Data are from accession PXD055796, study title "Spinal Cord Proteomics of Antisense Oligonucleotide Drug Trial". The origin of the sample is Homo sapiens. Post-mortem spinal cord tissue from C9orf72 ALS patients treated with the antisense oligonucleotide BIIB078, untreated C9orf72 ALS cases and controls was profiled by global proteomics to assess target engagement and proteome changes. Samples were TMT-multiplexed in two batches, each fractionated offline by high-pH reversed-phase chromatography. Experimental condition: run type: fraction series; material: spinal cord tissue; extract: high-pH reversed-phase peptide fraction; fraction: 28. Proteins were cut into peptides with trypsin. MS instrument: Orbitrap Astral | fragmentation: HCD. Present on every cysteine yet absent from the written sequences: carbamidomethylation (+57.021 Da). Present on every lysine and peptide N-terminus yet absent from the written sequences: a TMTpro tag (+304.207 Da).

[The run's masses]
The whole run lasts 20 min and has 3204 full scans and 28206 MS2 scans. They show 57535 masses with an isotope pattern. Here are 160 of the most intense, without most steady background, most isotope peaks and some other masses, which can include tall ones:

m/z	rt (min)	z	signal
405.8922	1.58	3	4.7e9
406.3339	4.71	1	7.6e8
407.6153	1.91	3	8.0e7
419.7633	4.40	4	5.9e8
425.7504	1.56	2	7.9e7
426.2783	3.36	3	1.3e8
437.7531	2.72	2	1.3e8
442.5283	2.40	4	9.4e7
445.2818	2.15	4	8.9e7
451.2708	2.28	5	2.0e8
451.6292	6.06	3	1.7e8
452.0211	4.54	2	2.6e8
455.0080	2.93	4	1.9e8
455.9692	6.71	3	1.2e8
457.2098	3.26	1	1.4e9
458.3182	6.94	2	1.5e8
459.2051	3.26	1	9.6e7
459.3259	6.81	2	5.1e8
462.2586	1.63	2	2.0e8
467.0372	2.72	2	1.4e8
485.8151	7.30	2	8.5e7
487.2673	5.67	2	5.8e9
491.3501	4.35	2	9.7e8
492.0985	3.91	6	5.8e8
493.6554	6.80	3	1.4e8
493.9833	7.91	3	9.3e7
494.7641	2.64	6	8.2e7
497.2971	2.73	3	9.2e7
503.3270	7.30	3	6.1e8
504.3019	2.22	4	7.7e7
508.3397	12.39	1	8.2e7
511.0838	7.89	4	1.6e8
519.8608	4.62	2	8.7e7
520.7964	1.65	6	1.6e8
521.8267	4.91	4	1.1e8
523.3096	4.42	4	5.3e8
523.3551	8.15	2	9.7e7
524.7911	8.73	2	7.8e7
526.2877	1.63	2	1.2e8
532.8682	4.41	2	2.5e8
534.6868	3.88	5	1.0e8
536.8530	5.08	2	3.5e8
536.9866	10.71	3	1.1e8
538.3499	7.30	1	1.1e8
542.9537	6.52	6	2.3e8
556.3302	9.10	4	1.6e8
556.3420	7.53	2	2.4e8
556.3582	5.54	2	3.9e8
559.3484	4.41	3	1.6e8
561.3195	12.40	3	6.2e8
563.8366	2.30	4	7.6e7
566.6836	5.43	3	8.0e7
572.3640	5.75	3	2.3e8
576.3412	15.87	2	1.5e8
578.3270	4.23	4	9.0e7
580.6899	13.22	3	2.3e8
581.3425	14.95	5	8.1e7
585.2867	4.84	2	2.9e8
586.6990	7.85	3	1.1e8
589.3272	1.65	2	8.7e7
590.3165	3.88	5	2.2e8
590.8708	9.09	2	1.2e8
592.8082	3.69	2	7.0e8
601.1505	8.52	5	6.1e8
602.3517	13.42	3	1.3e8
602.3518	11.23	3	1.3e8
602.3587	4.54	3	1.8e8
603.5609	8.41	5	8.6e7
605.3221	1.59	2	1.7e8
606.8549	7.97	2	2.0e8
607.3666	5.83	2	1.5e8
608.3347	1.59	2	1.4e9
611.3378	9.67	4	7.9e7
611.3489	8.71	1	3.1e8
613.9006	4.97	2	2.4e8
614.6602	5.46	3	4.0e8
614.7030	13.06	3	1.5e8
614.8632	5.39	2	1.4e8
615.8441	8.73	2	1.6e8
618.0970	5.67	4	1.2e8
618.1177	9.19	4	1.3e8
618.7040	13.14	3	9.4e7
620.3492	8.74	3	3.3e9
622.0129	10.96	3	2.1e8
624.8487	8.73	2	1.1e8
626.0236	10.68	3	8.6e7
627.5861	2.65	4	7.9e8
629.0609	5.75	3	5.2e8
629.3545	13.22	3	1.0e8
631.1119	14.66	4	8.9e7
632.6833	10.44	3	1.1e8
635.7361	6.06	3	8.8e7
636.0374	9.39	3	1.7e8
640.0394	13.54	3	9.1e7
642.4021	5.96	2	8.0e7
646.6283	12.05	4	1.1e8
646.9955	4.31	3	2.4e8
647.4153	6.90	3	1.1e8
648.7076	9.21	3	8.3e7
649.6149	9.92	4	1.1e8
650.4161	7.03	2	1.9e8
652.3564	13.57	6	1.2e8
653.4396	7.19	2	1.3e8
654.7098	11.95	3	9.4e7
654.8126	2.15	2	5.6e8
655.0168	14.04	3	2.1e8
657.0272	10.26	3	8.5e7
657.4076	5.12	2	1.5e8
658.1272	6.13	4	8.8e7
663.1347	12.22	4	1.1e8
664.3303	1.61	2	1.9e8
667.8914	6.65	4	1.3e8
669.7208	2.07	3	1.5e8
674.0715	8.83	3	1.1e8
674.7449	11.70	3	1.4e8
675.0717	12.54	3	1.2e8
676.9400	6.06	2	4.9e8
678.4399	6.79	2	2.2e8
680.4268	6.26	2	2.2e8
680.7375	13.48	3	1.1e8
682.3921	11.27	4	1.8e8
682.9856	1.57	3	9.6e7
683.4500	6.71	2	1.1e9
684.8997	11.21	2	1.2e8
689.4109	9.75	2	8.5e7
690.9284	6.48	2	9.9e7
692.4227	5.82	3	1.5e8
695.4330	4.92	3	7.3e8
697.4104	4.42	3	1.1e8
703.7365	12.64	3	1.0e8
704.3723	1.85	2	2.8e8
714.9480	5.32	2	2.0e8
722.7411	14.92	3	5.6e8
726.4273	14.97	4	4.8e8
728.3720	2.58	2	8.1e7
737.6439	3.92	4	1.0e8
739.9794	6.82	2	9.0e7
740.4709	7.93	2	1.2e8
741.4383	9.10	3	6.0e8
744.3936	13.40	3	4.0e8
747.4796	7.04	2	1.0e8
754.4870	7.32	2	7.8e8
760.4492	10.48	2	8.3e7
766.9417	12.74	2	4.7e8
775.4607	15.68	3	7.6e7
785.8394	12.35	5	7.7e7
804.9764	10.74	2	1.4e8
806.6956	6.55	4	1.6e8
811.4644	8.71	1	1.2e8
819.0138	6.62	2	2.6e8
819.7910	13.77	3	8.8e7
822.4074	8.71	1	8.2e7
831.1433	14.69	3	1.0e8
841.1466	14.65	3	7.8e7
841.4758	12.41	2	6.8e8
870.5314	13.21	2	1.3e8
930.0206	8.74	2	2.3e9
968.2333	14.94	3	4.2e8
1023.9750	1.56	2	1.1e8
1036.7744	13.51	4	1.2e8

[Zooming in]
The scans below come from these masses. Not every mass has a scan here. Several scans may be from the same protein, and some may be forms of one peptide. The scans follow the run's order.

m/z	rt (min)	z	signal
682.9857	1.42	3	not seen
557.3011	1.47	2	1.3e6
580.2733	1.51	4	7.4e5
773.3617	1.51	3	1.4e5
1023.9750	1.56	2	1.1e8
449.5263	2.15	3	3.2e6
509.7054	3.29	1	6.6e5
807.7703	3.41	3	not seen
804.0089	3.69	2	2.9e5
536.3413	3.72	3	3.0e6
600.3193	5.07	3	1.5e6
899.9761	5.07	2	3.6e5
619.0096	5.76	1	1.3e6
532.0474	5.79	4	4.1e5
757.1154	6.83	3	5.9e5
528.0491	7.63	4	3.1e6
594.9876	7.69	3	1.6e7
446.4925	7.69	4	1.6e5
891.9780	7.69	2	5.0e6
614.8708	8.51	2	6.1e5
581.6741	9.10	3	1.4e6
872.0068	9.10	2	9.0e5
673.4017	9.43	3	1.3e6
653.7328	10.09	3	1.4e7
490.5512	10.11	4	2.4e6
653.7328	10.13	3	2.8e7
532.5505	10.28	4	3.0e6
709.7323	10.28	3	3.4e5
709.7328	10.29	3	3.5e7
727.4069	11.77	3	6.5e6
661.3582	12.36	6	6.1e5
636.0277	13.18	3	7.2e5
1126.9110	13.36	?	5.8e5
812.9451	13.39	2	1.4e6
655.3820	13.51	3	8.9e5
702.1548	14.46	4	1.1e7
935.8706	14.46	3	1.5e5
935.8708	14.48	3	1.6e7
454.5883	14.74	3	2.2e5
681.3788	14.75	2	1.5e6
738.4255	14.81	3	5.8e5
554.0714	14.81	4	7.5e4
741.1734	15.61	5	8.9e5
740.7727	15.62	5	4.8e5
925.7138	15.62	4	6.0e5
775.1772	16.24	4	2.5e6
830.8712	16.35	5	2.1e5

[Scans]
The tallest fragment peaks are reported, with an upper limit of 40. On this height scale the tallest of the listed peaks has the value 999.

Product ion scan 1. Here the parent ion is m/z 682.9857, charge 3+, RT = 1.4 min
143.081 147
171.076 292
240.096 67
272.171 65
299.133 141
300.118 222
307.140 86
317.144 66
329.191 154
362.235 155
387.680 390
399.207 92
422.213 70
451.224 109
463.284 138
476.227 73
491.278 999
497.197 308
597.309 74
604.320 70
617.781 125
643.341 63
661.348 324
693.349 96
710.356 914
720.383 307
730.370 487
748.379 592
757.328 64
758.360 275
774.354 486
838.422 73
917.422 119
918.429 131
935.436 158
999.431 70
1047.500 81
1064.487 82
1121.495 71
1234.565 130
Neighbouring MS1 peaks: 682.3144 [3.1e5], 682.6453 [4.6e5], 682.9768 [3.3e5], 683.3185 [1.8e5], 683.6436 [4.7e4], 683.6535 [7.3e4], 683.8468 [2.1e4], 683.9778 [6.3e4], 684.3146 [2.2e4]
Assigned peaks: internal P[Oxidation]G-CO at 143.081 | internal P[Oxidation]G at 171.076 | y2 at 272.171 | internal P[Oxidation]GQ at 299.133 | internal EP[Oxidation]G at 300.118 | y3 at 329.191 | b1 at 362.235 | y7++ at 387.680 | a2 at 463.284 | y4 at 476.227 | b2 at 491.278 | y6-CH4SO at 597.309 | b3 at 604.320 | b4-H2O at 643.341 | b4 at 661.348 | y7-CH4SO at 710.356 | a5 at 720.383 | b5-H2O at 730.370 | b5 at 748.379 | y7-NH3 at 757.328 | y7 at 774.354 | y10-NH3 at 999.431
Proposed peptides:
1. GEP[Oxidation]GSPGENGAP[Oxidation]GQM[Oxidation]GPR: 0.75
Source protein: Collagen alpha-1(I) chain (COL1A1, P02452), if the peptide is right

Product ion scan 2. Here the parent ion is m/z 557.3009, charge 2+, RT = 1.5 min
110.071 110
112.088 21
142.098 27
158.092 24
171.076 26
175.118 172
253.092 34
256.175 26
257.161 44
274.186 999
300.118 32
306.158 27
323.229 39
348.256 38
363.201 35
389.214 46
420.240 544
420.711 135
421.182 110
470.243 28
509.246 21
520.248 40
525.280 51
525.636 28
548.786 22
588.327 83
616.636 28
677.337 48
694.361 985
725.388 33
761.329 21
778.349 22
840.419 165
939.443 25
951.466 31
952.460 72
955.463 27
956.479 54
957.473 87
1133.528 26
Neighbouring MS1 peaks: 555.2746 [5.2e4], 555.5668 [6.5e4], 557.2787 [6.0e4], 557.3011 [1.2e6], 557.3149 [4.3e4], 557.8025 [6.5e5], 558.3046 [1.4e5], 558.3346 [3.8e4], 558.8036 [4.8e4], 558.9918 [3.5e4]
Assigned peaks: H immonium at 110.071 | R-NH3 immonium at 112.088 | y1-NH3 at 158.092 | y1 at 175.118 | internal HD at 253.092 | y2-H2O at 256.175 | y2-NH3 at 257.161 | y2 at 274.186 | internal PAH at 306.158 | b4++ at 363.201 | y3 at 389.214 | b1 at 420.240 | b5++ at 420.711 | internal PAHD at 421.182 | b6++ at 470.243 | y4-NH3 at 509.246 | internal PAHDV at 520.248 | precursor-NH3++ at 548.786 | b3 at 588.327 | y6-NH3 at 677.337 | y6 at 694.361 | b4 at 725.388 | b5 at 840.419
Proposed peptides:
1. DPAHDVR: 0.95
Source protein: Collagen alpha-1(VI) chain (COL6A1, P12109)

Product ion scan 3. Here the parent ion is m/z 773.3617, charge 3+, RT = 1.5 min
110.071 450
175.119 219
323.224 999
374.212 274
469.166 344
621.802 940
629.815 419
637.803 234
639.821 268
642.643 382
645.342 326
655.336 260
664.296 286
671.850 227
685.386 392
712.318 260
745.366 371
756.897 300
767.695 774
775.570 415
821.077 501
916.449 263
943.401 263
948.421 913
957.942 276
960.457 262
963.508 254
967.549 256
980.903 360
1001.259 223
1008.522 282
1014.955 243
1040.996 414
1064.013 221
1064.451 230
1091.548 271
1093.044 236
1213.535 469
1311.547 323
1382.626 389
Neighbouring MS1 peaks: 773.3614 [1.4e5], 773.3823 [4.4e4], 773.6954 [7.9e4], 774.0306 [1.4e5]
Assigned peaks: H immonium at 110.071 | y1 at 175.119 | y3 at 374.212 | b8++ at 621.802 | y11++ at 664.296 | y12-NH3++ at 712.318 | precursor-NH3+++ at 767.695 | y8 at 948.421 | y10 at 1213.535
Proposed peptides:
1. DENQSINHQMAQEDAQR: 0.90
Source protein: Annexin A7 (ANXA7, P20073)

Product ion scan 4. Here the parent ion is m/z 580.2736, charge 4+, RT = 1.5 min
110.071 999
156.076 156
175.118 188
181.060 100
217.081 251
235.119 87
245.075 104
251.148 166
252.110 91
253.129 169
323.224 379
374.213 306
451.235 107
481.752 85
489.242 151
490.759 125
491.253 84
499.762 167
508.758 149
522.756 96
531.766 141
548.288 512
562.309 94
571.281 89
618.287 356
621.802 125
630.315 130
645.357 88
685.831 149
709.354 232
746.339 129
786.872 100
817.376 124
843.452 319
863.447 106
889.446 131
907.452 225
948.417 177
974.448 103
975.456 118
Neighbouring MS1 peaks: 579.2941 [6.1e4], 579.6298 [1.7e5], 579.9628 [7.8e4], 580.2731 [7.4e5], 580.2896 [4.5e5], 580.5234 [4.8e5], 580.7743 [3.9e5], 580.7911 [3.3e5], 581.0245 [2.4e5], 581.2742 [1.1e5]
Same neutral mass as scan 3, in a different charge state and at about the same time. Recurring here: scan 3's b8++, y1, y3 and y8.
Assigned peaks: H immonium at 110.071 | y1 at 175.118 | y3 at 374.213 | y4 at 489.242 | y5 at 618.287 | b8++ at 621.802 | b9++ at 685.831 | y6 at 746.339 | b11++ at 786.872 | y7 at 817.376 | y8 at 948.417
Proposed peptides:
1. DENQSINHQMAQEDAQR: 0.99
Source protein: Annexin A7 (ANXA7, P20073)

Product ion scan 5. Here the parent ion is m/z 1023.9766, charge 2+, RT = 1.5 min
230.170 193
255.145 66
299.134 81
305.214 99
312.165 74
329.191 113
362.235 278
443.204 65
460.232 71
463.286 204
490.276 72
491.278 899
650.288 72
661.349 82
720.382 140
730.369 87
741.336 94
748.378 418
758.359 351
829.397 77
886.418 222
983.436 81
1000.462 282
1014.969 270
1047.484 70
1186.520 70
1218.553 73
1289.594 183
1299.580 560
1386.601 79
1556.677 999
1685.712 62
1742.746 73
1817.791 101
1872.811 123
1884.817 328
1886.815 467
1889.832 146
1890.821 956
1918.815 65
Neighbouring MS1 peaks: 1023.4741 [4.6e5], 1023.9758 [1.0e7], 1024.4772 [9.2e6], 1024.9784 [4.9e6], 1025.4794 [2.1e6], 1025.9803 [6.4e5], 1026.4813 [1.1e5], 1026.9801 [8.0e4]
Assigned peaks: y2-NH3 at 255.145 | internal P[Oxidation]GQ at 299.134 | whole tag at 305.214 | y3-NH3 at 312.165 | y3 at 329.191 | b1 at 362.235 | y4-NH3 at 443.204 | y4 at 460.232 | a2 at 463.286 | b2 at 491.278 | y13++ at 650.288 | b4 at 661.349 | a5 at 720.382 | b5-H2O at 730.369 | y7-NH3 at 741.336 | b5 at 748.378 | y7 at 758.359 | y8 at 829.397 | y9 at 886.418 | y10-NH3 at 983.436 | y10 at 1000.462 | precursor-H2O++ at 1014.969 | b8 at 1047.484 | y12 at 1186.520 | b10 at 1218.553 | b11 at 1289.594 | y13 at 1299.580 | y14 at 1386.601 | y16 at 1556.677 | y17 at 1685.712 | b17 at 1872.811
Proposed peptides:
1. GEP[Oxidation]GSP[Oxidation]GENGAP[Oxidation]GQMGPR: 0.75
Source protein: Collagen alpha-1(I) chain (COL1A1, P02452), if the peptide is right

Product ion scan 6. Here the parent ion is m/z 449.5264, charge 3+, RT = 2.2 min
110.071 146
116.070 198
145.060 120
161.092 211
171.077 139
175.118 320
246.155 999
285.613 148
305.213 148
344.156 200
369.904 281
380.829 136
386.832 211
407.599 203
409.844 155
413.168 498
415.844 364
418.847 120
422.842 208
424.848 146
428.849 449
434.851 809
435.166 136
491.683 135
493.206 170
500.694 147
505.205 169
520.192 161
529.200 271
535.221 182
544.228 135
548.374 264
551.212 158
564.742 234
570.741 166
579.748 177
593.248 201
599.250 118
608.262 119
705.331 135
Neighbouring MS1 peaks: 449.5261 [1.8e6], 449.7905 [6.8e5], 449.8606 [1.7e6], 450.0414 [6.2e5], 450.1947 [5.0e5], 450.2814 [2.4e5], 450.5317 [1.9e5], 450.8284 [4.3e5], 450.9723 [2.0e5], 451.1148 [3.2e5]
Assigned peaks: -
Proposed peptides: none found

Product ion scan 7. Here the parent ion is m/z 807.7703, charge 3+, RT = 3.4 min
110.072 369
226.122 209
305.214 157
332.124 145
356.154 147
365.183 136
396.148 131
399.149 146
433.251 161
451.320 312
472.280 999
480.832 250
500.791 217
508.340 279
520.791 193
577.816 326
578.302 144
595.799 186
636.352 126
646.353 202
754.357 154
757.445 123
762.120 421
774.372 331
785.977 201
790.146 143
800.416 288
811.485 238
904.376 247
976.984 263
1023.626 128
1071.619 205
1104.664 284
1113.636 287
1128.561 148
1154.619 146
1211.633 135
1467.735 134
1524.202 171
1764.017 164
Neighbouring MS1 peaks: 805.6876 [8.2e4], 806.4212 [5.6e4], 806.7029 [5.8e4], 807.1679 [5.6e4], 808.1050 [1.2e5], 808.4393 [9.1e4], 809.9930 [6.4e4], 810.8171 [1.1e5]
Assigned peaks: whole tag at 305.214 | internal PSGN at 356.154 | internal PP[Oxidation]GP at 365.183 | y1 at 451.320 | y7++ at 472.280 | y8++ at 500.791 | y2 at 508.340 | b10 at 1154.619 | b11 at 1211.633
Proposed peptides:
1. VGPP[Oxidation]GPSGNAGPP[Oxidation]GPP[Oxidation]GPAGK: 0.30
Source protein: Collagen alpha-1(I) chain (COL1A1, P02452), if the peptide is right

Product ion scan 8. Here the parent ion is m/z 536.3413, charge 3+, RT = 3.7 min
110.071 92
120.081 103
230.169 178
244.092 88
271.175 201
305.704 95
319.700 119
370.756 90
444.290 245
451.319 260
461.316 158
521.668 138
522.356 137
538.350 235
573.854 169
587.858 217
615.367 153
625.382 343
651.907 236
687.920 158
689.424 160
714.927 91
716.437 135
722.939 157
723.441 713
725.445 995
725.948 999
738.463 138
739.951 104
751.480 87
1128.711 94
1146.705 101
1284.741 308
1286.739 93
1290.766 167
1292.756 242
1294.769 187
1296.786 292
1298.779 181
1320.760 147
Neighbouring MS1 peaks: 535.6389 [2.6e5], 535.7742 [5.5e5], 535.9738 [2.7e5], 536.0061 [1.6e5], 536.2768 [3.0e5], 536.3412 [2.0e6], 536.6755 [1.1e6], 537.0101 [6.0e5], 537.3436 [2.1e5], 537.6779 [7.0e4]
Assigned peaks: b2-NH3++ at 271.175 | b3-NH3++ at 319.700 | y1 at 451.319 | b1 at 461.316 | y2 at 538.350 | y8++ at 573.854 | y3 at 625.382 | b4-NH3 at 751.480 | y8 at 1146.705
Proposed peptides:
1. RPPILTSSK: 0.99
Source protein: Mitochondrial nicotinamide adenine dinucleotide transporter SLC25A51 (SLC25A51, Q9H1U9) (or a close relative)

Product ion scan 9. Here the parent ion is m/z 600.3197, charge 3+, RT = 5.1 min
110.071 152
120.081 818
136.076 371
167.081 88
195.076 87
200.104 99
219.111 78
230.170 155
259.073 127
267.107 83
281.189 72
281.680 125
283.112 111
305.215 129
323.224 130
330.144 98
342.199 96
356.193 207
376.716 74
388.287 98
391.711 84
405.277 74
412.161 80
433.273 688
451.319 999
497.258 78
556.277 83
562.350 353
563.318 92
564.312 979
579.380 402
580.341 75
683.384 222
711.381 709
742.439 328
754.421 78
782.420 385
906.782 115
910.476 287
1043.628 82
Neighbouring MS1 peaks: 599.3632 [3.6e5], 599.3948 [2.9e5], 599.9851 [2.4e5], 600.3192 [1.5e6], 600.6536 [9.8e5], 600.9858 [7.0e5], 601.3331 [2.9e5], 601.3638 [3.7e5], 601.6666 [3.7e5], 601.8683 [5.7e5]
Assigned peaks: F immonium at 120.081 | Y immonium at 136.076 | internal AQ at 200.104 | internal FA at 219.111 | y2-NH3++ at 281.680 | whole tag at 305.215 | a1 at 405.277 | b1 at 433.273 | y1 at 451.319 | y2-NH3 at 562.350 | b2 at 564.312 | y2 at 579.380 | a3 at 683.384 | b3 at 711.381 | y3 at 742.439 | a4 at 754.421 | b4 at 782.420 | b5 at 910.476
Proposed peptides:
1. QMFAQM[Oxidation]YQK: 0.99
Source protein: Annexin A7 (ANXA7, P20073)

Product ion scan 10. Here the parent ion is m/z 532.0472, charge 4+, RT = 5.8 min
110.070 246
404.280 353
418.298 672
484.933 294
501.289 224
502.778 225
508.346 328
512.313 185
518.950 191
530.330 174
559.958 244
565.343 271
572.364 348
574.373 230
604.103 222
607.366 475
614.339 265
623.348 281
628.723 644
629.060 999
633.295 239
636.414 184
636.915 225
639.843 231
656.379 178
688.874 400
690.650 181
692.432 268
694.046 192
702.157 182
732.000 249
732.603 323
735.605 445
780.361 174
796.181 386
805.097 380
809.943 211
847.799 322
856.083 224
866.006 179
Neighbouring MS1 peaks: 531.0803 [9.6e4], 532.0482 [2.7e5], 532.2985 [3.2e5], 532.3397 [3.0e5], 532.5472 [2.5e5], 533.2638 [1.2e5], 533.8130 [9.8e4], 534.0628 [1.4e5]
Assigned peaks: H immonium at 110.070 | b1 at 418.298 | y2 at 508.346 | b2 at 565.343 | y8-H2O++ at 614.339 | y8++ at 623.348 | y9++ at 688.874
Proposed peptides:
1. IM[Oxidation]IAMLDRDHTGK: 0.90
Source protein: Grancalcin (GCA, P28676)

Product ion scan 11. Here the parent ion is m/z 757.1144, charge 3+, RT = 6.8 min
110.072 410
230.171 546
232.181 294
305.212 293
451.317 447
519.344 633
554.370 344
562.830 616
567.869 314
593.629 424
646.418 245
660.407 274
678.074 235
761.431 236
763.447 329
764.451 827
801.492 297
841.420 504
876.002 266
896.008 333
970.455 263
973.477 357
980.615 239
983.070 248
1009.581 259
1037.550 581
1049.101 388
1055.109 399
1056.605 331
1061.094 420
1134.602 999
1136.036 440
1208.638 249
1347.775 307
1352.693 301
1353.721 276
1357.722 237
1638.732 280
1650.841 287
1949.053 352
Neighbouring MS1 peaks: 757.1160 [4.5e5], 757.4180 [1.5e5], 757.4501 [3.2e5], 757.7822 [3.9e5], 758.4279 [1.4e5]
Assigned peaks: whole tag at 305.212 | y1 at 451.317 | b2 at 519.344 | b7++ at 660.407 | y4 at 764.451 | y10++ at 876.002 | y6 at 1037.550 | y7 at 1134.602
Proposed peptides:
1. TLPSKPSWPSEK: 0.99
Source protein: B-cell linker protein (BLNK, Q8WV28)

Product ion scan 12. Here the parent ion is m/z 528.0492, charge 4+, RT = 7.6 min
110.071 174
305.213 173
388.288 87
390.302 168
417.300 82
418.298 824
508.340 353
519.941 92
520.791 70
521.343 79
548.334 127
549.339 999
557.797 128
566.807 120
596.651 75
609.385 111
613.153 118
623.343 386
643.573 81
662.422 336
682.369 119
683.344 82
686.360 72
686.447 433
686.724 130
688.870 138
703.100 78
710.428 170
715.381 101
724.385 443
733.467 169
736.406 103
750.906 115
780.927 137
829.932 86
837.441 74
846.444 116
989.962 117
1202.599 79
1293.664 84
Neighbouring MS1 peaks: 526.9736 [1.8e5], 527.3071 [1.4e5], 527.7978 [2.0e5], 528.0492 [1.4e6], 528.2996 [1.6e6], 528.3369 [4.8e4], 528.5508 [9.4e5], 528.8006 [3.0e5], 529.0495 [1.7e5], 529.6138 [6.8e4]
Against scan 10, this peptide measures about 15.99 Da lighter. Shared peaks include scan 10's b1, y2, y8++ and y9++. Shifted by that mass: scan 10's b2 to 549.339.
Assigned peaks: H immonium at 110.071 | whole tag at 305.213 | a1 at 390.302 | b1 at 418.298 | y2 at 508.340 | a2 at 521.343 | b2 at 549.339 | y7-H2O++ at 557.797 | y7++ at 566.807 | y3 at 609.385 | y8++ at 623.343 | b3 at 662.422 | b9++ at 682.369 | y9++ at 688.870 | y10-H2O++ at 715.381 | y10++ at 724.385 | b4 at 733.467 | b10++ at 750.906 | y11++ at 780.927 | b12++ at 829.932 | y12-H2O++ at 837.441 | y12++ at 846.444
Proposed peptides:
1. IMIAMLDRDHTGK: 0.99
Source protein: Grancalcin (GCA, P28676)

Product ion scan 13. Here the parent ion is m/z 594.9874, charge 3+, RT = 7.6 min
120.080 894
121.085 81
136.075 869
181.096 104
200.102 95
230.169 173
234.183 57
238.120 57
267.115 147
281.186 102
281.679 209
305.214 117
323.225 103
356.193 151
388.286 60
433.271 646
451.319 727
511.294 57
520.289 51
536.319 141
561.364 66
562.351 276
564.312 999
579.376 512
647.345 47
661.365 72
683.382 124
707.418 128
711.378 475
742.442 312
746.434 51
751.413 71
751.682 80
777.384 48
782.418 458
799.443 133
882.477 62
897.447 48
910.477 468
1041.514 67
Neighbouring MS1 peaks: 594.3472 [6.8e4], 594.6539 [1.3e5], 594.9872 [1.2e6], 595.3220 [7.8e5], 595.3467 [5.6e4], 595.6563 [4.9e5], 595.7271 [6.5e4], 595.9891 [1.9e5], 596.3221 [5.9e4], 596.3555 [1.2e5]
Compared with scan 9, this peptide measures about 16.00 Da lighter. Shared peaks include scan 9's b1, b2, b3, b4, b5, y1, y2 and y3.
Assigned peaks: F immonium at 120.080 | F immonium isotope at 121.085 | Y immonium at 136.075 | internal AQ at 200.102 | y2-NH3++ at 281.679 | whole tag at 305.214 | b1 at 433.271 | y1 at 451.319 | a2 at 536.319 | y2-H2O at 561.364 | y2-NH3 at 562.351 | b2 at 564.312 | y2 at 579.376 | a3 at 683.382 | b3 at 711.378 | y3 at 742.442 | b4 at 782.418 | a5 at 882.477 | b5 at 910.477 | b6 at 1041.514
Proposed peptides:
1. QMFAQMYQK: 0.99
Source protein: Annexin A7 (ANXA7, P20073)

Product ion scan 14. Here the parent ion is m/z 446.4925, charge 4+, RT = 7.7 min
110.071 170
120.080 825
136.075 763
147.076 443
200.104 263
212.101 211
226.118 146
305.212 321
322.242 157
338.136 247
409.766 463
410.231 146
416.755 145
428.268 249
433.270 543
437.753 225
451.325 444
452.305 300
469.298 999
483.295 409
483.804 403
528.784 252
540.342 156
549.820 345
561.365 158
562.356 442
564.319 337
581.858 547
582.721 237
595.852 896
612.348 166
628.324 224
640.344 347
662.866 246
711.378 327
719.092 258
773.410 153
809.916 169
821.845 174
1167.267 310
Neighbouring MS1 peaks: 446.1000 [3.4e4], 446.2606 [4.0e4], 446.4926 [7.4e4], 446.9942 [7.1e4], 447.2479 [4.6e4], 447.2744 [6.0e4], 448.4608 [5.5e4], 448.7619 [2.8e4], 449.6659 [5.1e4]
The same neutral mass as scan 13, in a different charge state and at about the same time. Shared peaks include scan 13's b1, b2, b3 and y1.
Assigned peaks: F immonium at 120.080 | Y immonium at 136.075 | whole tag at 305.212 | b1 at 433.270 | y1 at 451.325 | y2-H2O at 561.365 | y2-NH3 at 562.356 | b2 at 564.319 | b3 at 711.378
Proposed peptides:
1. QMFAQMYQK: 0.95
Source protein: Annexin A7 (ANXA7, P20073)

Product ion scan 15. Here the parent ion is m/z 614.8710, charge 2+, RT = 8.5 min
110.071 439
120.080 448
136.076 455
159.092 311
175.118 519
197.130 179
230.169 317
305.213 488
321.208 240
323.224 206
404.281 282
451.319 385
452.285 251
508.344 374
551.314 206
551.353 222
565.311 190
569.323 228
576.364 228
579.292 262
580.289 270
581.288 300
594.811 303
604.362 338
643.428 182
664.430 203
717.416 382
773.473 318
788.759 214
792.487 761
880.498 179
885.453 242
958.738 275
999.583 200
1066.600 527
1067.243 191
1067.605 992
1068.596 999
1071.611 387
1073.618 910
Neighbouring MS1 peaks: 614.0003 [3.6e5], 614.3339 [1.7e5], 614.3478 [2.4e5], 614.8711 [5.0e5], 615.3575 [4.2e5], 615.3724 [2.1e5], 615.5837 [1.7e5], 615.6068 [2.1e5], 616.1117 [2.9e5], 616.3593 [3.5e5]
Assigned peaks: F immonium at 120.080 | Y immonium at 136.076 | y1 at 175.118 | whole tag at 305.213 | b1 at 452.285 | b2 at 551.353 | y4 at 565.311 | b3 at 664.430 | b4 at 792.487
Proposed peptides:
1. FVLQVYR: 0.95
Source protein: Non-lysosomal glucosylceramidase (GBA2, Q9HCG7)

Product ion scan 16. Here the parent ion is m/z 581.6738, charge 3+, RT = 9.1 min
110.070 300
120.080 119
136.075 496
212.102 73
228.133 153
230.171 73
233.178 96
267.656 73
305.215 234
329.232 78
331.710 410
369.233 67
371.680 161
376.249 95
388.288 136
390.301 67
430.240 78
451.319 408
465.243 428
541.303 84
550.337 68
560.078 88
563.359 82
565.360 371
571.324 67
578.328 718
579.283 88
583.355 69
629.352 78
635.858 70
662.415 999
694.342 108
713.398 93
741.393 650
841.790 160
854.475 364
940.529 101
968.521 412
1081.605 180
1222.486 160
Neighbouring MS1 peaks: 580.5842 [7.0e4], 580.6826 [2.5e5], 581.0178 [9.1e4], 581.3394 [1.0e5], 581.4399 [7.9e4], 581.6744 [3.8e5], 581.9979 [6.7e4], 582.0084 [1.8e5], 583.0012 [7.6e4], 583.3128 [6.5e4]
Assigned peaks: Y immonium at 136.075 | internal PN at 212.102 | internal LN at 228.133 | whole tag at 305.215 | y3++ at 331.710 | y1 at 451.319 | b1 at 465.243 | a2 at 550.337 | y2 at 565.360 | b2 at 578.328 | y7++ at 583.355 | y3 at 662.415 | a3 at 713.398 | b3 at 741.393 | b4 at 854.475 | a5 at 940.529 | b5 at 968.521 | b6 at 1081.605
Proposed peptides:
1. CIYLNIPNK: 0.99
Source protein: N(G),N(G)-dimethylarginine dimethylaminohydrolase 1 (DDAH1, O94760)

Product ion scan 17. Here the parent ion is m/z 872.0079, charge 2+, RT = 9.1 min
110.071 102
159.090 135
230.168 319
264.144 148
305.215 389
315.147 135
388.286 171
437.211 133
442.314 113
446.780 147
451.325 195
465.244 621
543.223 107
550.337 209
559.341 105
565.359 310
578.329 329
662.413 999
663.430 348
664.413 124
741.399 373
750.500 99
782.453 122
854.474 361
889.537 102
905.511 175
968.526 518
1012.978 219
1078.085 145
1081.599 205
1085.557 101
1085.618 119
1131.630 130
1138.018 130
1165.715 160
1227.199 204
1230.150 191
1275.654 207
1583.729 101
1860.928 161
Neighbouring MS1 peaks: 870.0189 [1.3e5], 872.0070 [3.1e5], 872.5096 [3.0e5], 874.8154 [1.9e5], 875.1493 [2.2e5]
The same neutral mass as scan 16, at another charge and at about the same time. Shared peaks include that scan's b2, b3, b4, b5, b6, y1, y2 and y3.
Assigned peaks: whole tag at 305.215 | y1 at 451.325 | b1 at 465.244 | a2 at 550.337 | y2 at 565.359 | b2 at 578.329 | y3 at 662.413 | b3 at 741.399 | b4 at 854.474 | y5 at 889.537 | b5 at 968.526 | b6 at 1081.599 | b8-NH3 at 1275.654
Proposed peptides:
1. CIYLNIPNK: 0.99
Source protein: N(G),N(G)-dimethylarginine dimethylaminohydrolase 1 (DDAH1, O94760)

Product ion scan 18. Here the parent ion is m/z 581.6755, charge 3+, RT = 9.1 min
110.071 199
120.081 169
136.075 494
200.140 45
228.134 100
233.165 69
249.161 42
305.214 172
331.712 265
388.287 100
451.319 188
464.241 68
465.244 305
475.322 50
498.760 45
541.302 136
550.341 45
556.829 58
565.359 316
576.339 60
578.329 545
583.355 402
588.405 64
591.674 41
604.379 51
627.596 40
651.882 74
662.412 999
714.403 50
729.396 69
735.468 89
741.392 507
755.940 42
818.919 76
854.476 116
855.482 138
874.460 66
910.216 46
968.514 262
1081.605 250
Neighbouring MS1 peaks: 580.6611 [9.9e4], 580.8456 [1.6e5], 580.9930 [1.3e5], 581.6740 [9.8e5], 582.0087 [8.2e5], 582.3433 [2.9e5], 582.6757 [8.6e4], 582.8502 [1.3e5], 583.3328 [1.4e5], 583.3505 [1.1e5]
Same neutral mass as scan 17, in a different charge state and at about the same time. Recurring here: that scan's b2, b3, b4, b5, b6, y1, y2 and y3.
Assigned peaks: Y immonium at 136.075 | internal LN-CO at 200.140 | internal LN at 228.134 | whole tag at 305.214 | y3++ at 331.712 | y1 at 451.319 | b1 at 465.244 | a2 at 550.341 | y2 at 565.359 | b2 at 578.329 | y7++ at 583.355 | y3 at 662.412 | b3 at 741.392 | b4 at 854.476 | b5 at 968.514 | b6 at 1081.605
Proposed peptides:
1. CIYLNIPNK: 0.99
Source protein: N(G),N(G)-dimethylarginine dimethylaminohydrolase 1 (DDAH1, O94760)

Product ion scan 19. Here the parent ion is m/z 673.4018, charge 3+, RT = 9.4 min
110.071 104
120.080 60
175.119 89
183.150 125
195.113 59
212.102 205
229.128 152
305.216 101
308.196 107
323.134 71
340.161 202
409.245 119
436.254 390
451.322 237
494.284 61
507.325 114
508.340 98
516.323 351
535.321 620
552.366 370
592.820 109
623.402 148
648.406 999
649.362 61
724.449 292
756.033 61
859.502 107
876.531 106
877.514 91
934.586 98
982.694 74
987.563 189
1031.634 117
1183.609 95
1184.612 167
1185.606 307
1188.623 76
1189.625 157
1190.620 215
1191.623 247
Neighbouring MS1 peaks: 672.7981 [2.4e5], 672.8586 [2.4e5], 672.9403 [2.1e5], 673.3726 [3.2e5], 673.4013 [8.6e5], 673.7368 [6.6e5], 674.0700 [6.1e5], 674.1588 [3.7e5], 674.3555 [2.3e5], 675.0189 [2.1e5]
Assigned peaks: internal PP at 195.113 | internal PN at 212.102 | internal PPL at 308.196 | internal PNQ at 340.161 | internal PPLT at 409.245 | b1 at 436.254 | y1 at 451.322 | a2 at 507.325 | y7++ at 516.323 | b2 at 535.321 | y2 at 552.366 | y3 at 623.402 | b3 at 648.406 | y4 at 724.449 | b5 at 859.502 | y6 at 934.586 | b6 at 987.563 | y7 at 1031.634
Proposed peptides:
1. MVIPNQPPLTATK: 0.99
Source protein: Lipoma-preferred partner (LPP, Q93052)

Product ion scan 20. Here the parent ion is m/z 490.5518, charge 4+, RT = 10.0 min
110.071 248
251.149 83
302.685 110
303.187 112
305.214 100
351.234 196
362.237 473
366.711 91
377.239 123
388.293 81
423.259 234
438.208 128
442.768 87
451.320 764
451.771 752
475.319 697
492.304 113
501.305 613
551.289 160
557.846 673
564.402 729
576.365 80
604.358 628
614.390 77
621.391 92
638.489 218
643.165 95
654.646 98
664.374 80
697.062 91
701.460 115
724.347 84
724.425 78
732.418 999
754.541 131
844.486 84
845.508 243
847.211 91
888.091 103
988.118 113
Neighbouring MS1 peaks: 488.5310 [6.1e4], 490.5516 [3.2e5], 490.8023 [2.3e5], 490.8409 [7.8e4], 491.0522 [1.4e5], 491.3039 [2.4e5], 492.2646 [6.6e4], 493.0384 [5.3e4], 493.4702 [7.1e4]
Assigned peaks: H immonium at 110.071 | internal HL at 251.149 | whole tag at 305.214 | y3++ at 351.234 | b1 at 362.237 | y5++ at 423.259 | y6-H2O++ at 442.768 | y1 at 451.320 | y6++ at 451.771 | b2 at 475.319 | y7-H2O++ at 492.304 | y7++ at 501.305 | y8++ at 557.846 | y2 at 564.402 | a3 at 576.365 | b3 at 604.358 | y9++ at 614.390 | y3 at 701.460 | b4 at 732.418 | b5 at 845.508
Proposed peptides:
1. GLEQLLVGGSHLK: 0.99
Source protein: Collagen alpha-1(VI) chain (COL6A1, P12109)

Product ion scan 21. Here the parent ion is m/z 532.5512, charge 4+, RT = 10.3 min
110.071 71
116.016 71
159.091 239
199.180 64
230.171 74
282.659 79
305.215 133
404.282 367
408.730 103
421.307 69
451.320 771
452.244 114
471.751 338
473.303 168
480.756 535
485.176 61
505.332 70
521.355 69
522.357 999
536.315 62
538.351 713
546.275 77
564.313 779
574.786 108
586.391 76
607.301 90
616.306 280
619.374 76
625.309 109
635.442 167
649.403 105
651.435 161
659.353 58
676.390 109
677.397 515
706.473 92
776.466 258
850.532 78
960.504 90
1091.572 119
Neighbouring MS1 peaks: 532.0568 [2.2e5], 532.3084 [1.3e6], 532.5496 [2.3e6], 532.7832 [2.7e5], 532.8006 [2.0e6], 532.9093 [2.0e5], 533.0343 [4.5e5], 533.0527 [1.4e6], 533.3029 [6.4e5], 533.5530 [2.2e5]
Assigned peaks: W immonium at 159.091 | whole tag at 305.215 | b1 at 404.282 | y1 at 451.320 | y2-NH3 at 505.332 | y2 at 522.357 | a2 at 536.315 | b2 at 564.313 | y3 at 635.442 | a3 at 649.403 | b3 at 677.397 | y4 at 706.473 | b4 at 776.466 | y6 at 850.532
Proposed peptides:
1. VCIVGSGNWGSAIAK: 0.99
Source protein: Glycerol-3-phosphate dehydrogenase [NAD(+)], cytoplasmic (GPD1, P21695)

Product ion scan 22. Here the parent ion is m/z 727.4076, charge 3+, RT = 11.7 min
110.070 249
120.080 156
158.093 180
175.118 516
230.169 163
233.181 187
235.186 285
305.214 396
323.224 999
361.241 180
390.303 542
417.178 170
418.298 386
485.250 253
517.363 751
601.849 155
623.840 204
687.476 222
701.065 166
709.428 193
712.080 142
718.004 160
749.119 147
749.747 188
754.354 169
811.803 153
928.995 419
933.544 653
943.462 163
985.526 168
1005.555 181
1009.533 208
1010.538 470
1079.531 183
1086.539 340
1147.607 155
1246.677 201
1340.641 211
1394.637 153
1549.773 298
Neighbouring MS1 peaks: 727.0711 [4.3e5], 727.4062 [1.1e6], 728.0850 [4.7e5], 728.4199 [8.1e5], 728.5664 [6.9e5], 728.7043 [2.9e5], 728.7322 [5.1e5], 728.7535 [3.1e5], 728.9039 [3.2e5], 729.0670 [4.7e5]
Assigned peaks: -
Proposed peptides: no confident match

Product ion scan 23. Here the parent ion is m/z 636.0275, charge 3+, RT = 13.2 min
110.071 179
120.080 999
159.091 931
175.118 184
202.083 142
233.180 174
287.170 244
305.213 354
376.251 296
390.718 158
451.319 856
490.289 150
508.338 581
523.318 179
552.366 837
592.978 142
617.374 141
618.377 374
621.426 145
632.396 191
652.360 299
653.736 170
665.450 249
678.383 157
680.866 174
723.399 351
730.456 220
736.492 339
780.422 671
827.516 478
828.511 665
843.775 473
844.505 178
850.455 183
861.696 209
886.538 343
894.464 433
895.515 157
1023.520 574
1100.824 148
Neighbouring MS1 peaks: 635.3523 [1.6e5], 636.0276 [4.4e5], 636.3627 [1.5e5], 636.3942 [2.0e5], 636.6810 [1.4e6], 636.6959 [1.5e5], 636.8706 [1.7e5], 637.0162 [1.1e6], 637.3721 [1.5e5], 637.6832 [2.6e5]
Assigned peaks: F immonium at 120.080 | W immonium at 159.091 | whole tag at 305.213 | b1 at 376.251 | y1 at 451.319 | b2 at 523.318 | y2 at 552.366 | b3 at 652.360 | y3 at 665.450 | b4 at 723.399 | y4 at 736.492 | b5 at 780.422 | b7 at 1023.520
Proposed peptides:
1. AFEAGWGFALTK: 0.99
Source protein: Dihydropyrimidine dehydrogenase [NADP(+)] (DPYD, Q12882)

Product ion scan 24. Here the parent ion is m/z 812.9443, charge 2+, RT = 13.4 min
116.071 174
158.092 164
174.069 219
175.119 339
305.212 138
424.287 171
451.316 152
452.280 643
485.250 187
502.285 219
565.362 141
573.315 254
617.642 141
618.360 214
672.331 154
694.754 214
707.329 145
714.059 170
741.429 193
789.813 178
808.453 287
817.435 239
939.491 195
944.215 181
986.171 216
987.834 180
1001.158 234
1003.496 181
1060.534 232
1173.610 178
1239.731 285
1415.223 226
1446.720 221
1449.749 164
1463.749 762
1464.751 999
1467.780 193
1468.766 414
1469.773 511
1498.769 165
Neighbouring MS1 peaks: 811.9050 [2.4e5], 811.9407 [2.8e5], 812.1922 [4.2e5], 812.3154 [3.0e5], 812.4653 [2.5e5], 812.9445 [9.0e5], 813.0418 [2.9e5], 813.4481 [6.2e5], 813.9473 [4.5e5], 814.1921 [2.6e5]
Assigned peaks: y1-NH3 at 158.092 | y1 at 175.119 | whole tag at 305.212 | a1 at 424.287 | b1 at 452.280 | y4-NH3 at 485.250 | y4 at 502.285 | b2 at 565.362 | y5 at 573.315 | b4 at 808.453 | y7 at 817.435 | b5 at 939.491 | y9 at 1060.534 | y10 at 1173.610
Proposed peptides:
1. FLNEMIAPVMR: 0.99
Source protein: Prenylcysteine oxidase 1 (PCYOX1, Q9UHG3)

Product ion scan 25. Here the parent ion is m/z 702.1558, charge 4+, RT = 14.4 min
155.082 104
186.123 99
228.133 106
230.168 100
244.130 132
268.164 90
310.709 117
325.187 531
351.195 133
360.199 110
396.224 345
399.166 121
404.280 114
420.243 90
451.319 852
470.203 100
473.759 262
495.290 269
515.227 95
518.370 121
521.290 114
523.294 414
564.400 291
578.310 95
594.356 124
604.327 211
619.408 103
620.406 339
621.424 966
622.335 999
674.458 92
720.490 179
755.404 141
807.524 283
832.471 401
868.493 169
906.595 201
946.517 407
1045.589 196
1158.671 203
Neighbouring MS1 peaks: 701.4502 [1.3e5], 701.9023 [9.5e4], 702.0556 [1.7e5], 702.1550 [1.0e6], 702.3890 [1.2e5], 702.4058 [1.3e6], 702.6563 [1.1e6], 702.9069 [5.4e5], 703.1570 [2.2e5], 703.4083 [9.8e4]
Assigned peaks: internal PG at 155.082 | internal LN at 228.133 | internal SVG at 244.130 | internal PGI at 268.164 | internal PLN at 325.187 | internal PGIQ at 396.224 | b1 at 420.243 | y1 at 451.319 | internal PGIQV at 495.290 | b2 at 521.290 | y2 at 564.400 | internal PGIQVV at 594.356 | b3-H2O at 604.327 | y3 at 621.424 | b3 at 622.335 | y4 at 720.490 | y5 at 807.524 | b5 at 832.471 | y6 at 906.595 | b6 at 946.517 | b7 at 1045.589 | b8 at 1158.671
Proposed peptides:
1. DTTPLNVLCSPGIQVVSVGIK: 0.99
Source protein: Collagen alpha-1(VI) chain (COL6A1, P12109)

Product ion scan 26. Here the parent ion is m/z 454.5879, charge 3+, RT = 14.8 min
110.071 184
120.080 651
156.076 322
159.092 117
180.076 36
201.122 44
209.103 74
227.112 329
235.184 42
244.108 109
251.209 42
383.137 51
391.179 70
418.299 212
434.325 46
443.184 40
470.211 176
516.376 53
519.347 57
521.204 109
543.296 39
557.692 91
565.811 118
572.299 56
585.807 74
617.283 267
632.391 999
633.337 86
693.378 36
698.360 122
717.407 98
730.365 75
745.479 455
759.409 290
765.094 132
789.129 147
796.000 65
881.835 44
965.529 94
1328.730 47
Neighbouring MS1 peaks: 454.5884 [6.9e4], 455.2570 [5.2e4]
Assigned peaks: H immonium at 110.071 | F immonium at 120.080 | y1 at 156.076 | W immonium at 159.092 | y2-H2O at 209.103 | y2 at 227.112 | internal GW at 244.108 | b1 at 418.299 | y4 at 470.211 | y5 at 617.283 | b3 at 632.391 | y6 at 730.365 | b4 at 745.479
Proposed peptides:
1. LVDLFGWAH: 0.99
Source protein: Gamma-adducin (ADD3, Q9UEY8)

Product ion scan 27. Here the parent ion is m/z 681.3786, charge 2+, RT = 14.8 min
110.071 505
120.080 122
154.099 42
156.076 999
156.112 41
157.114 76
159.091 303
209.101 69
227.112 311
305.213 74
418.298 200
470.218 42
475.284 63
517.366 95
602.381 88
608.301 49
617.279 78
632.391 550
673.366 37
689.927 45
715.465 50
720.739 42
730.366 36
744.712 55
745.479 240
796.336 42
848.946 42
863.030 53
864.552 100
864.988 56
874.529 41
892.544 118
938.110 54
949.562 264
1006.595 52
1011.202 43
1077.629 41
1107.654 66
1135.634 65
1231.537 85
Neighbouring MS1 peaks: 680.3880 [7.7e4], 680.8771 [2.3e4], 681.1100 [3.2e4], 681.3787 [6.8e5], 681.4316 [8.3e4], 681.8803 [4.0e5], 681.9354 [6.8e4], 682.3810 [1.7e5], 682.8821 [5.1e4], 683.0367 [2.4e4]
The same neutral mass as scan 26, at another charge and at about the same time. Recurring here: that scan's b1, b3, b4, y1, y2, y4, y5 and y6.
Assigned peaks: H immonium at 110.071 | F immonium at 120.080 | y1 at 156.076 | W immonium at 159.091 | y2-H2O at 209.101 | y2 at 227.112 | whole tag at 305.213 | b1 at 418.298 | y4 at 470.218 | b2 at 517.366 | y5 at 617.279 | b3 at 632.391 | y6 at 730.366 | b4 at 745.479 | a5 at 864.552 | b5-H2O at 874.529 | b5 at 892.544 | b6 at 949.562 | a7 at 1107.654 | b7 at 1135.634
Proposed peptides:
1. LVDLFGWAH: 0.99
Source protein: Gamma-adducin (ADD3, Q9UEY8)

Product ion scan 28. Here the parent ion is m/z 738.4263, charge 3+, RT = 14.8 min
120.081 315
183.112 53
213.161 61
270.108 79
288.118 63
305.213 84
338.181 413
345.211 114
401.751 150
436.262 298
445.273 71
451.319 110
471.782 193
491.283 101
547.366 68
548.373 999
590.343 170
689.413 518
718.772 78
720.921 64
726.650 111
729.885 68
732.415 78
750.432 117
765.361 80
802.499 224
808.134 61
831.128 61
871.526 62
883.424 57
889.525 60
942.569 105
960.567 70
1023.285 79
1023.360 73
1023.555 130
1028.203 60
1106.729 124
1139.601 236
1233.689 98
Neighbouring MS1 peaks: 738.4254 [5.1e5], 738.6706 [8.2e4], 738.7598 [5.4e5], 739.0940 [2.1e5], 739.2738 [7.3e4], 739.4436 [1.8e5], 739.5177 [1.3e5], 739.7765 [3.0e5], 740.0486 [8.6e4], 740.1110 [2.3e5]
Assigned peaks: F immonium at 120.081 | internal VI at 213.161 | whole tag at 305.213 | y1 at 451.319 | b2 at 491.283 | y2 at 548.373 | b3 at 590.343 | b4 at 689.413 | precursor-H2O+++ at 732.415 | y4 at 750.432 | b5 at 802.499 | b6-H2O at 871.526 | b6 at 889.525 | b7-H2O at 942.569 | b7 at 960.567 | b10-H2O at 1233.689
Proposed peptides:
1. ADVVISAFGSVLSDPK: 0.99
Source protein: Dihydropyrimidine dehydrogenase [NADP(+)] (DPYD, Q12882)

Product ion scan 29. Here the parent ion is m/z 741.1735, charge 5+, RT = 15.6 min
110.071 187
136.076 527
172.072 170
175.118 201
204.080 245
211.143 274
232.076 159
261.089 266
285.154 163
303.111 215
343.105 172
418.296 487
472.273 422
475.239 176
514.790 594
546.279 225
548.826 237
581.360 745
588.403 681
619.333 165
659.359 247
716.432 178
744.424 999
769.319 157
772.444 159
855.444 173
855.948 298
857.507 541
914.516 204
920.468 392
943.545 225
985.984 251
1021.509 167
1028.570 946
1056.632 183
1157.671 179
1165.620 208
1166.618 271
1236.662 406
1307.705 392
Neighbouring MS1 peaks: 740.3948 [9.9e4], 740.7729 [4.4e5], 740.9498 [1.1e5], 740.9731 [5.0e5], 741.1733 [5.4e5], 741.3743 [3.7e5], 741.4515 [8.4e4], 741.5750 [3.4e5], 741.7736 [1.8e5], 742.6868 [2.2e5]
Assigned peaks: H immonium at 110.071 | Y immonium at 136.076 | internal NG at 172.072 | y1 at 175.118 | internal CA-CO at 204.080 | internal CA at 232.076 | internal ME at 261.089 | internal LNG at 285.154 | internal CAA at 303.111 | b1 at 418.296 | y3 at 475.239 | y9++ at 514.790 | y4 at 546.279 | b2 at 581.360 | y5 at 659.359 | a3 at 716.432 | b3 at 744.424 | y6 at 772.444 | y16++ at 855.444 | y16++ isotope at 855.948 | b4 at 857.507 | y8 at 914.516 | b6 at 1028.570 | y10 at 1165.620 | y10 isotope at 1166.618 | y11 at 1236.662 | y12 at 1307.705
Proposed peptides:
1. LYYLNGIECAASAMEMSAIAAHNAALLAYHR picked at isotope +2: 0.95
Source protein: Prenylcysteine oxidase 1 (PCYOX1, Q9UHG3)

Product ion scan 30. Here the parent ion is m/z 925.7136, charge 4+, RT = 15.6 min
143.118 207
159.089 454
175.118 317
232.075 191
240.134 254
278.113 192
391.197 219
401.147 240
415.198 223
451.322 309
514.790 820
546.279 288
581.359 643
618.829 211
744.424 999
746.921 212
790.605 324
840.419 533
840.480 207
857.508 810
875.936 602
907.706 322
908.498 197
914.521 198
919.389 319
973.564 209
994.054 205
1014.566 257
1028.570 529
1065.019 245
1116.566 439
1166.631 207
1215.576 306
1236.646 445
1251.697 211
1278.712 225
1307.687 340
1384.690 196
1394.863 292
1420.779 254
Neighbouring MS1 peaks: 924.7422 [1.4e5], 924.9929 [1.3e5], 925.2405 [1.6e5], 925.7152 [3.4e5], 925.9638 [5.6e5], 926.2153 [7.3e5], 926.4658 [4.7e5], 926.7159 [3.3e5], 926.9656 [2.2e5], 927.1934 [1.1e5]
Assigned peaks: y1 at 175.118 | internal CA at 232.075 | internal YLN at 391.197 | y9++ at 514.790 | y4 at 546.279 | b2 at 581.359 | y11++ at 618.829 | b3 at 744.424 | b4 at 857.508 | y8 at 914.521 | b6 at 1028.570 | y23++ at 1215.576 | y11 at 1236.646 | y12 at 1307.687 | y13 at 1420.779
Proposed peptides:
1. LYYLNGIECAASAMEMSAIAAHNAALLAYHR: 0.90
Source protein: Prenylcysteine oxidase 1 (PCYOX1, Q9UHG3)

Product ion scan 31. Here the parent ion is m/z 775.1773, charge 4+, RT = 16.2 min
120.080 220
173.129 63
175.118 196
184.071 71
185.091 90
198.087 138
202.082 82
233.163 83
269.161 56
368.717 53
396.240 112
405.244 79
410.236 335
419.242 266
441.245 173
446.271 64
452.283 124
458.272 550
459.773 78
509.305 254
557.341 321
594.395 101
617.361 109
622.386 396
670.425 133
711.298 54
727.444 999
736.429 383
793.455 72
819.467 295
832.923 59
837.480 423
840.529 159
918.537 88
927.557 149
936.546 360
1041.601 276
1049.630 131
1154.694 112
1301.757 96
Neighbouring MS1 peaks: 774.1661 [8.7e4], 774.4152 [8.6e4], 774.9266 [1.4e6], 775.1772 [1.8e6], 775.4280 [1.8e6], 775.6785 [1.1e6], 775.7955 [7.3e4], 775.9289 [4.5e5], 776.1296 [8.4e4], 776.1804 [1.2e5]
Assigned peaks: F immonium at 120.080 | y1 at 175.118 | internal NS-H2O at 184.071 | internal PS at 185.091 | internal NS at 202.082 | y4-NH3 at 441.245 | b1 at 452.283 | y4 at 458.272 | b2 at 509.305 | y5 at 557.341 | a3 at 594.395 | b3 at 622.386 | y6 at 670.425 | y7 at 727.444 | b4 at 736.429 | b5-H2O at 819.467 | b5 at 837.480 | y8 at 840.529 | b6-H2O at 918.537 | y9 at 927.557 | b6 at 936.546 | y10 at 1041.601 | b7 at 1049.630 | y11 at 1154.694 | y12 at 1301.757
Proposed peptides:
1. FGLNTVLTTDNSDLFINSIGIVPSVR picked at isotope +1: 0.99
Source protein: Prenylcysteine oxidase 1 (PCYOX1, Q9UHG3)

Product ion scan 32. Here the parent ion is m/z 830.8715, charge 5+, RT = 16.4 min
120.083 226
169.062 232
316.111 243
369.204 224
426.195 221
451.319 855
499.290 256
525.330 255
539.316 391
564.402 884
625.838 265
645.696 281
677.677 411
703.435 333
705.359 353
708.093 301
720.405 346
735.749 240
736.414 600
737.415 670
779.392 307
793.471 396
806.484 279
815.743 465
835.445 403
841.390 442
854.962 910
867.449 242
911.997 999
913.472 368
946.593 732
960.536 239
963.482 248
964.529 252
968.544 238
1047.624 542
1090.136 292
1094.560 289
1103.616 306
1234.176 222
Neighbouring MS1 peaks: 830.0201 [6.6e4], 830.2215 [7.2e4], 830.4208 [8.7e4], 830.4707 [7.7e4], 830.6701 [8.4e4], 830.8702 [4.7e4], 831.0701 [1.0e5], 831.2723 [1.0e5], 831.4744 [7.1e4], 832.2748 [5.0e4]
Assigned peaks: internal ADE at 316.111 | y1 at 451.319 | internal PAASLV at 539.316 | y2 at 564.402 | b9-H2O++ at 625.838 | y13++ at 793.471 | b14++ at 854.962 | y6 at 946.593 | y7 at 1047.624
Proposed peptides:
1. LLLADEN[Deamidated]GHVGGLNLLAAGAMAGVPAASLVTPADVIK picked at isotope +2: 0.50
2. LLLADENGHVGGLN[Deamidated]LLAAGAMAGVPAASLVTPADVIK picked at isotope +2: 0.10
Source protein: Electrogenic aspartate/glutamate antiporter SLC25A12, mitochondrial (SLC25A12, O75746), if the peptide is right

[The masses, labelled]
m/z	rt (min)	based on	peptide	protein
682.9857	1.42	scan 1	GEP[Oxidation]GSPGENGAP[Oxidation]GQM[Oxidation]GPR (uncertain)	COL1A1, if the peptide is right
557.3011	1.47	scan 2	DPAHDVR	COL6A1
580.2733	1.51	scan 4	DENQSINHQMAQEDAQR	ANXA7
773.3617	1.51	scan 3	DENQSINHQMAQEDAQR	ANXA7
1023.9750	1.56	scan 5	GEP[Oxidation]GSP[Oxidation]GENGAP[Oxidation]GQMGPR (uncertain)	COL1A1, if the peptide is right
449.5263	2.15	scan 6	unlabelled	-
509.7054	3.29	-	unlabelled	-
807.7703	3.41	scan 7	VGPP[Oxidation]GPSGNAGPP[Oxidation]GPP[Oxidation]GPAGK (only a guess)	COL1A1, if the peptide is right
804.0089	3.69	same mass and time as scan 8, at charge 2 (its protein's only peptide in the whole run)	RPPILTSSK	SLC25A51 (or a close relative) (rests on one peptide)
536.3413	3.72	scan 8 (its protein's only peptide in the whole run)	RPPILTSSK	SLC25A51 (or a close relative) (rests on one peptide)
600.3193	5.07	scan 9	QMFAQM[Oxidation]YQK	ANXA7
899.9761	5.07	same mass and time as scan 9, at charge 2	QMFAQM[Oxidation]YQK	ANXA7
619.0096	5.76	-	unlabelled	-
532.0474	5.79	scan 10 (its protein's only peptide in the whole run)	IM[Oxidation]IAMLDRDHTGK	GCA (rests on one peptide)
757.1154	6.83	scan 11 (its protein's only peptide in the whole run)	TLPSKPSWPSEK	BLNK (rests on one peptide)
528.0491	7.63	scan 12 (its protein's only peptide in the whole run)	IMIAMLDRDHTGK	GCA (rests on one peptide)
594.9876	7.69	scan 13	QMFAQMYQK	ANXA7
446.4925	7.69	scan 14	QMFAQMYQK	ANXA7
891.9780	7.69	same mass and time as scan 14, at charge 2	QMFAQMYQK	ANXA7
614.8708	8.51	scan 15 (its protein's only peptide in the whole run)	FVLQVYR	GBA2 (rests on one peptide)
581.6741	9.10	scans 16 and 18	CIYLNIPNK	DDAH1
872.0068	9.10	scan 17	CIYLNIPNK	DDAH1
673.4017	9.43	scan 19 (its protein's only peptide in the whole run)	MVIPNQPPLTATK	LPP (rests on one peptide)
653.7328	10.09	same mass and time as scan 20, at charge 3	GLEQLLVGGSHLK	COL6A1
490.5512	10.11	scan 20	GLEQLLVGGSHLK	COL6A1
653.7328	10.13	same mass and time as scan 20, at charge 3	GLEQLLVGGSHLK	COL6A1
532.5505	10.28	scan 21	VCIVGSGNWGSAIAK	GPD1
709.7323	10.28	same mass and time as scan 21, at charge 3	VCIVGSGNWGSAIAK	GPD1
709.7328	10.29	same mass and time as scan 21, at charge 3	VCIVGSGNWGSAIAK	GPD1
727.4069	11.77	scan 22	unlabelled	-
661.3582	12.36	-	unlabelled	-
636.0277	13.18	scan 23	AFEAGWGFALTK	DPYD
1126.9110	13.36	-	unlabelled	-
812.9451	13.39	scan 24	FLNEMIAPVMR	PCYOX1
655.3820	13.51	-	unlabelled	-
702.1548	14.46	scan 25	DTTPLNVLCSPGIQVVSVGIK	COL6A1
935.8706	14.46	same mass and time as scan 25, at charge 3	DTTPLNVLCSPGIQVVSVGIK	COL6A1
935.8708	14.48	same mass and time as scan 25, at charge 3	DTTPLNVLCSPGIQVVSVGIK	COL6A1
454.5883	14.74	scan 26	LVDLFGWAH	ADD3
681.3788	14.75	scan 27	LVDLFGWAH	ADD3
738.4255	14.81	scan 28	ADVVISAFGSVLSDPK	DPYD
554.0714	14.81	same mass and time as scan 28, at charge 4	ADVVISAFGSVLSDPK	DPYD
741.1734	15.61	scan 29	LYYLNGIECAASAMEMSAIAAHNAALLAYHR picked at isotope +2	PCYOX1
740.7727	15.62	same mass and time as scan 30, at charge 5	LYYLNGIECAASAMEMSAIAAHNAALLAYHR	PCYOX1
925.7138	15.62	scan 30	LYYLNGIECAASAMEMSAIAAHNAALLAYHR	PCYOX1
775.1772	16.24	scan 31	FGLNTVLTTDNSDLFINSIGIVPSVR picked at isotope +1	PCYOX1
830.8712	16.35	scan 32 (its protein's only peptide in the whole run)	LLLADEN[Deamidated]GHVGGLNLLAAGAMAGVPAASLVTPADVIK picked at isotope +2 (uncertain)	SLC25A12, if the peptide is right (rests on one peptide)

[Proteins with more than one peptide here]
- Scans 2, 20 and 25: 3 peptides of Collagen alpha-1(VI) chain (COL6A1, P12109). These scans cover residues 136-148, 737-757 and 866-872 of its 1028 residues.
- Scans 3, 4, 9, 13 and 14: 2 peptides of Annexin A7 (ANXA7, P20073). These scans cover residues 332-348 and 456-464 of its 488 residues.
- Scans 23 and 28: 2 peptides of Dihydropyrimidine dehydrogenase [NADP(+)] (DPYD, Q12882). These scans cover residues 431-446 and 563-574 of its 1025 residues.
- Scans 24, 29, 30 and 31: 3 peptides of Prenylcysteine oxidase 1 (PCYOX1, Q9UHG3). These scans cover residues 212-222, 365-390 and 454-484 of its 505 residues.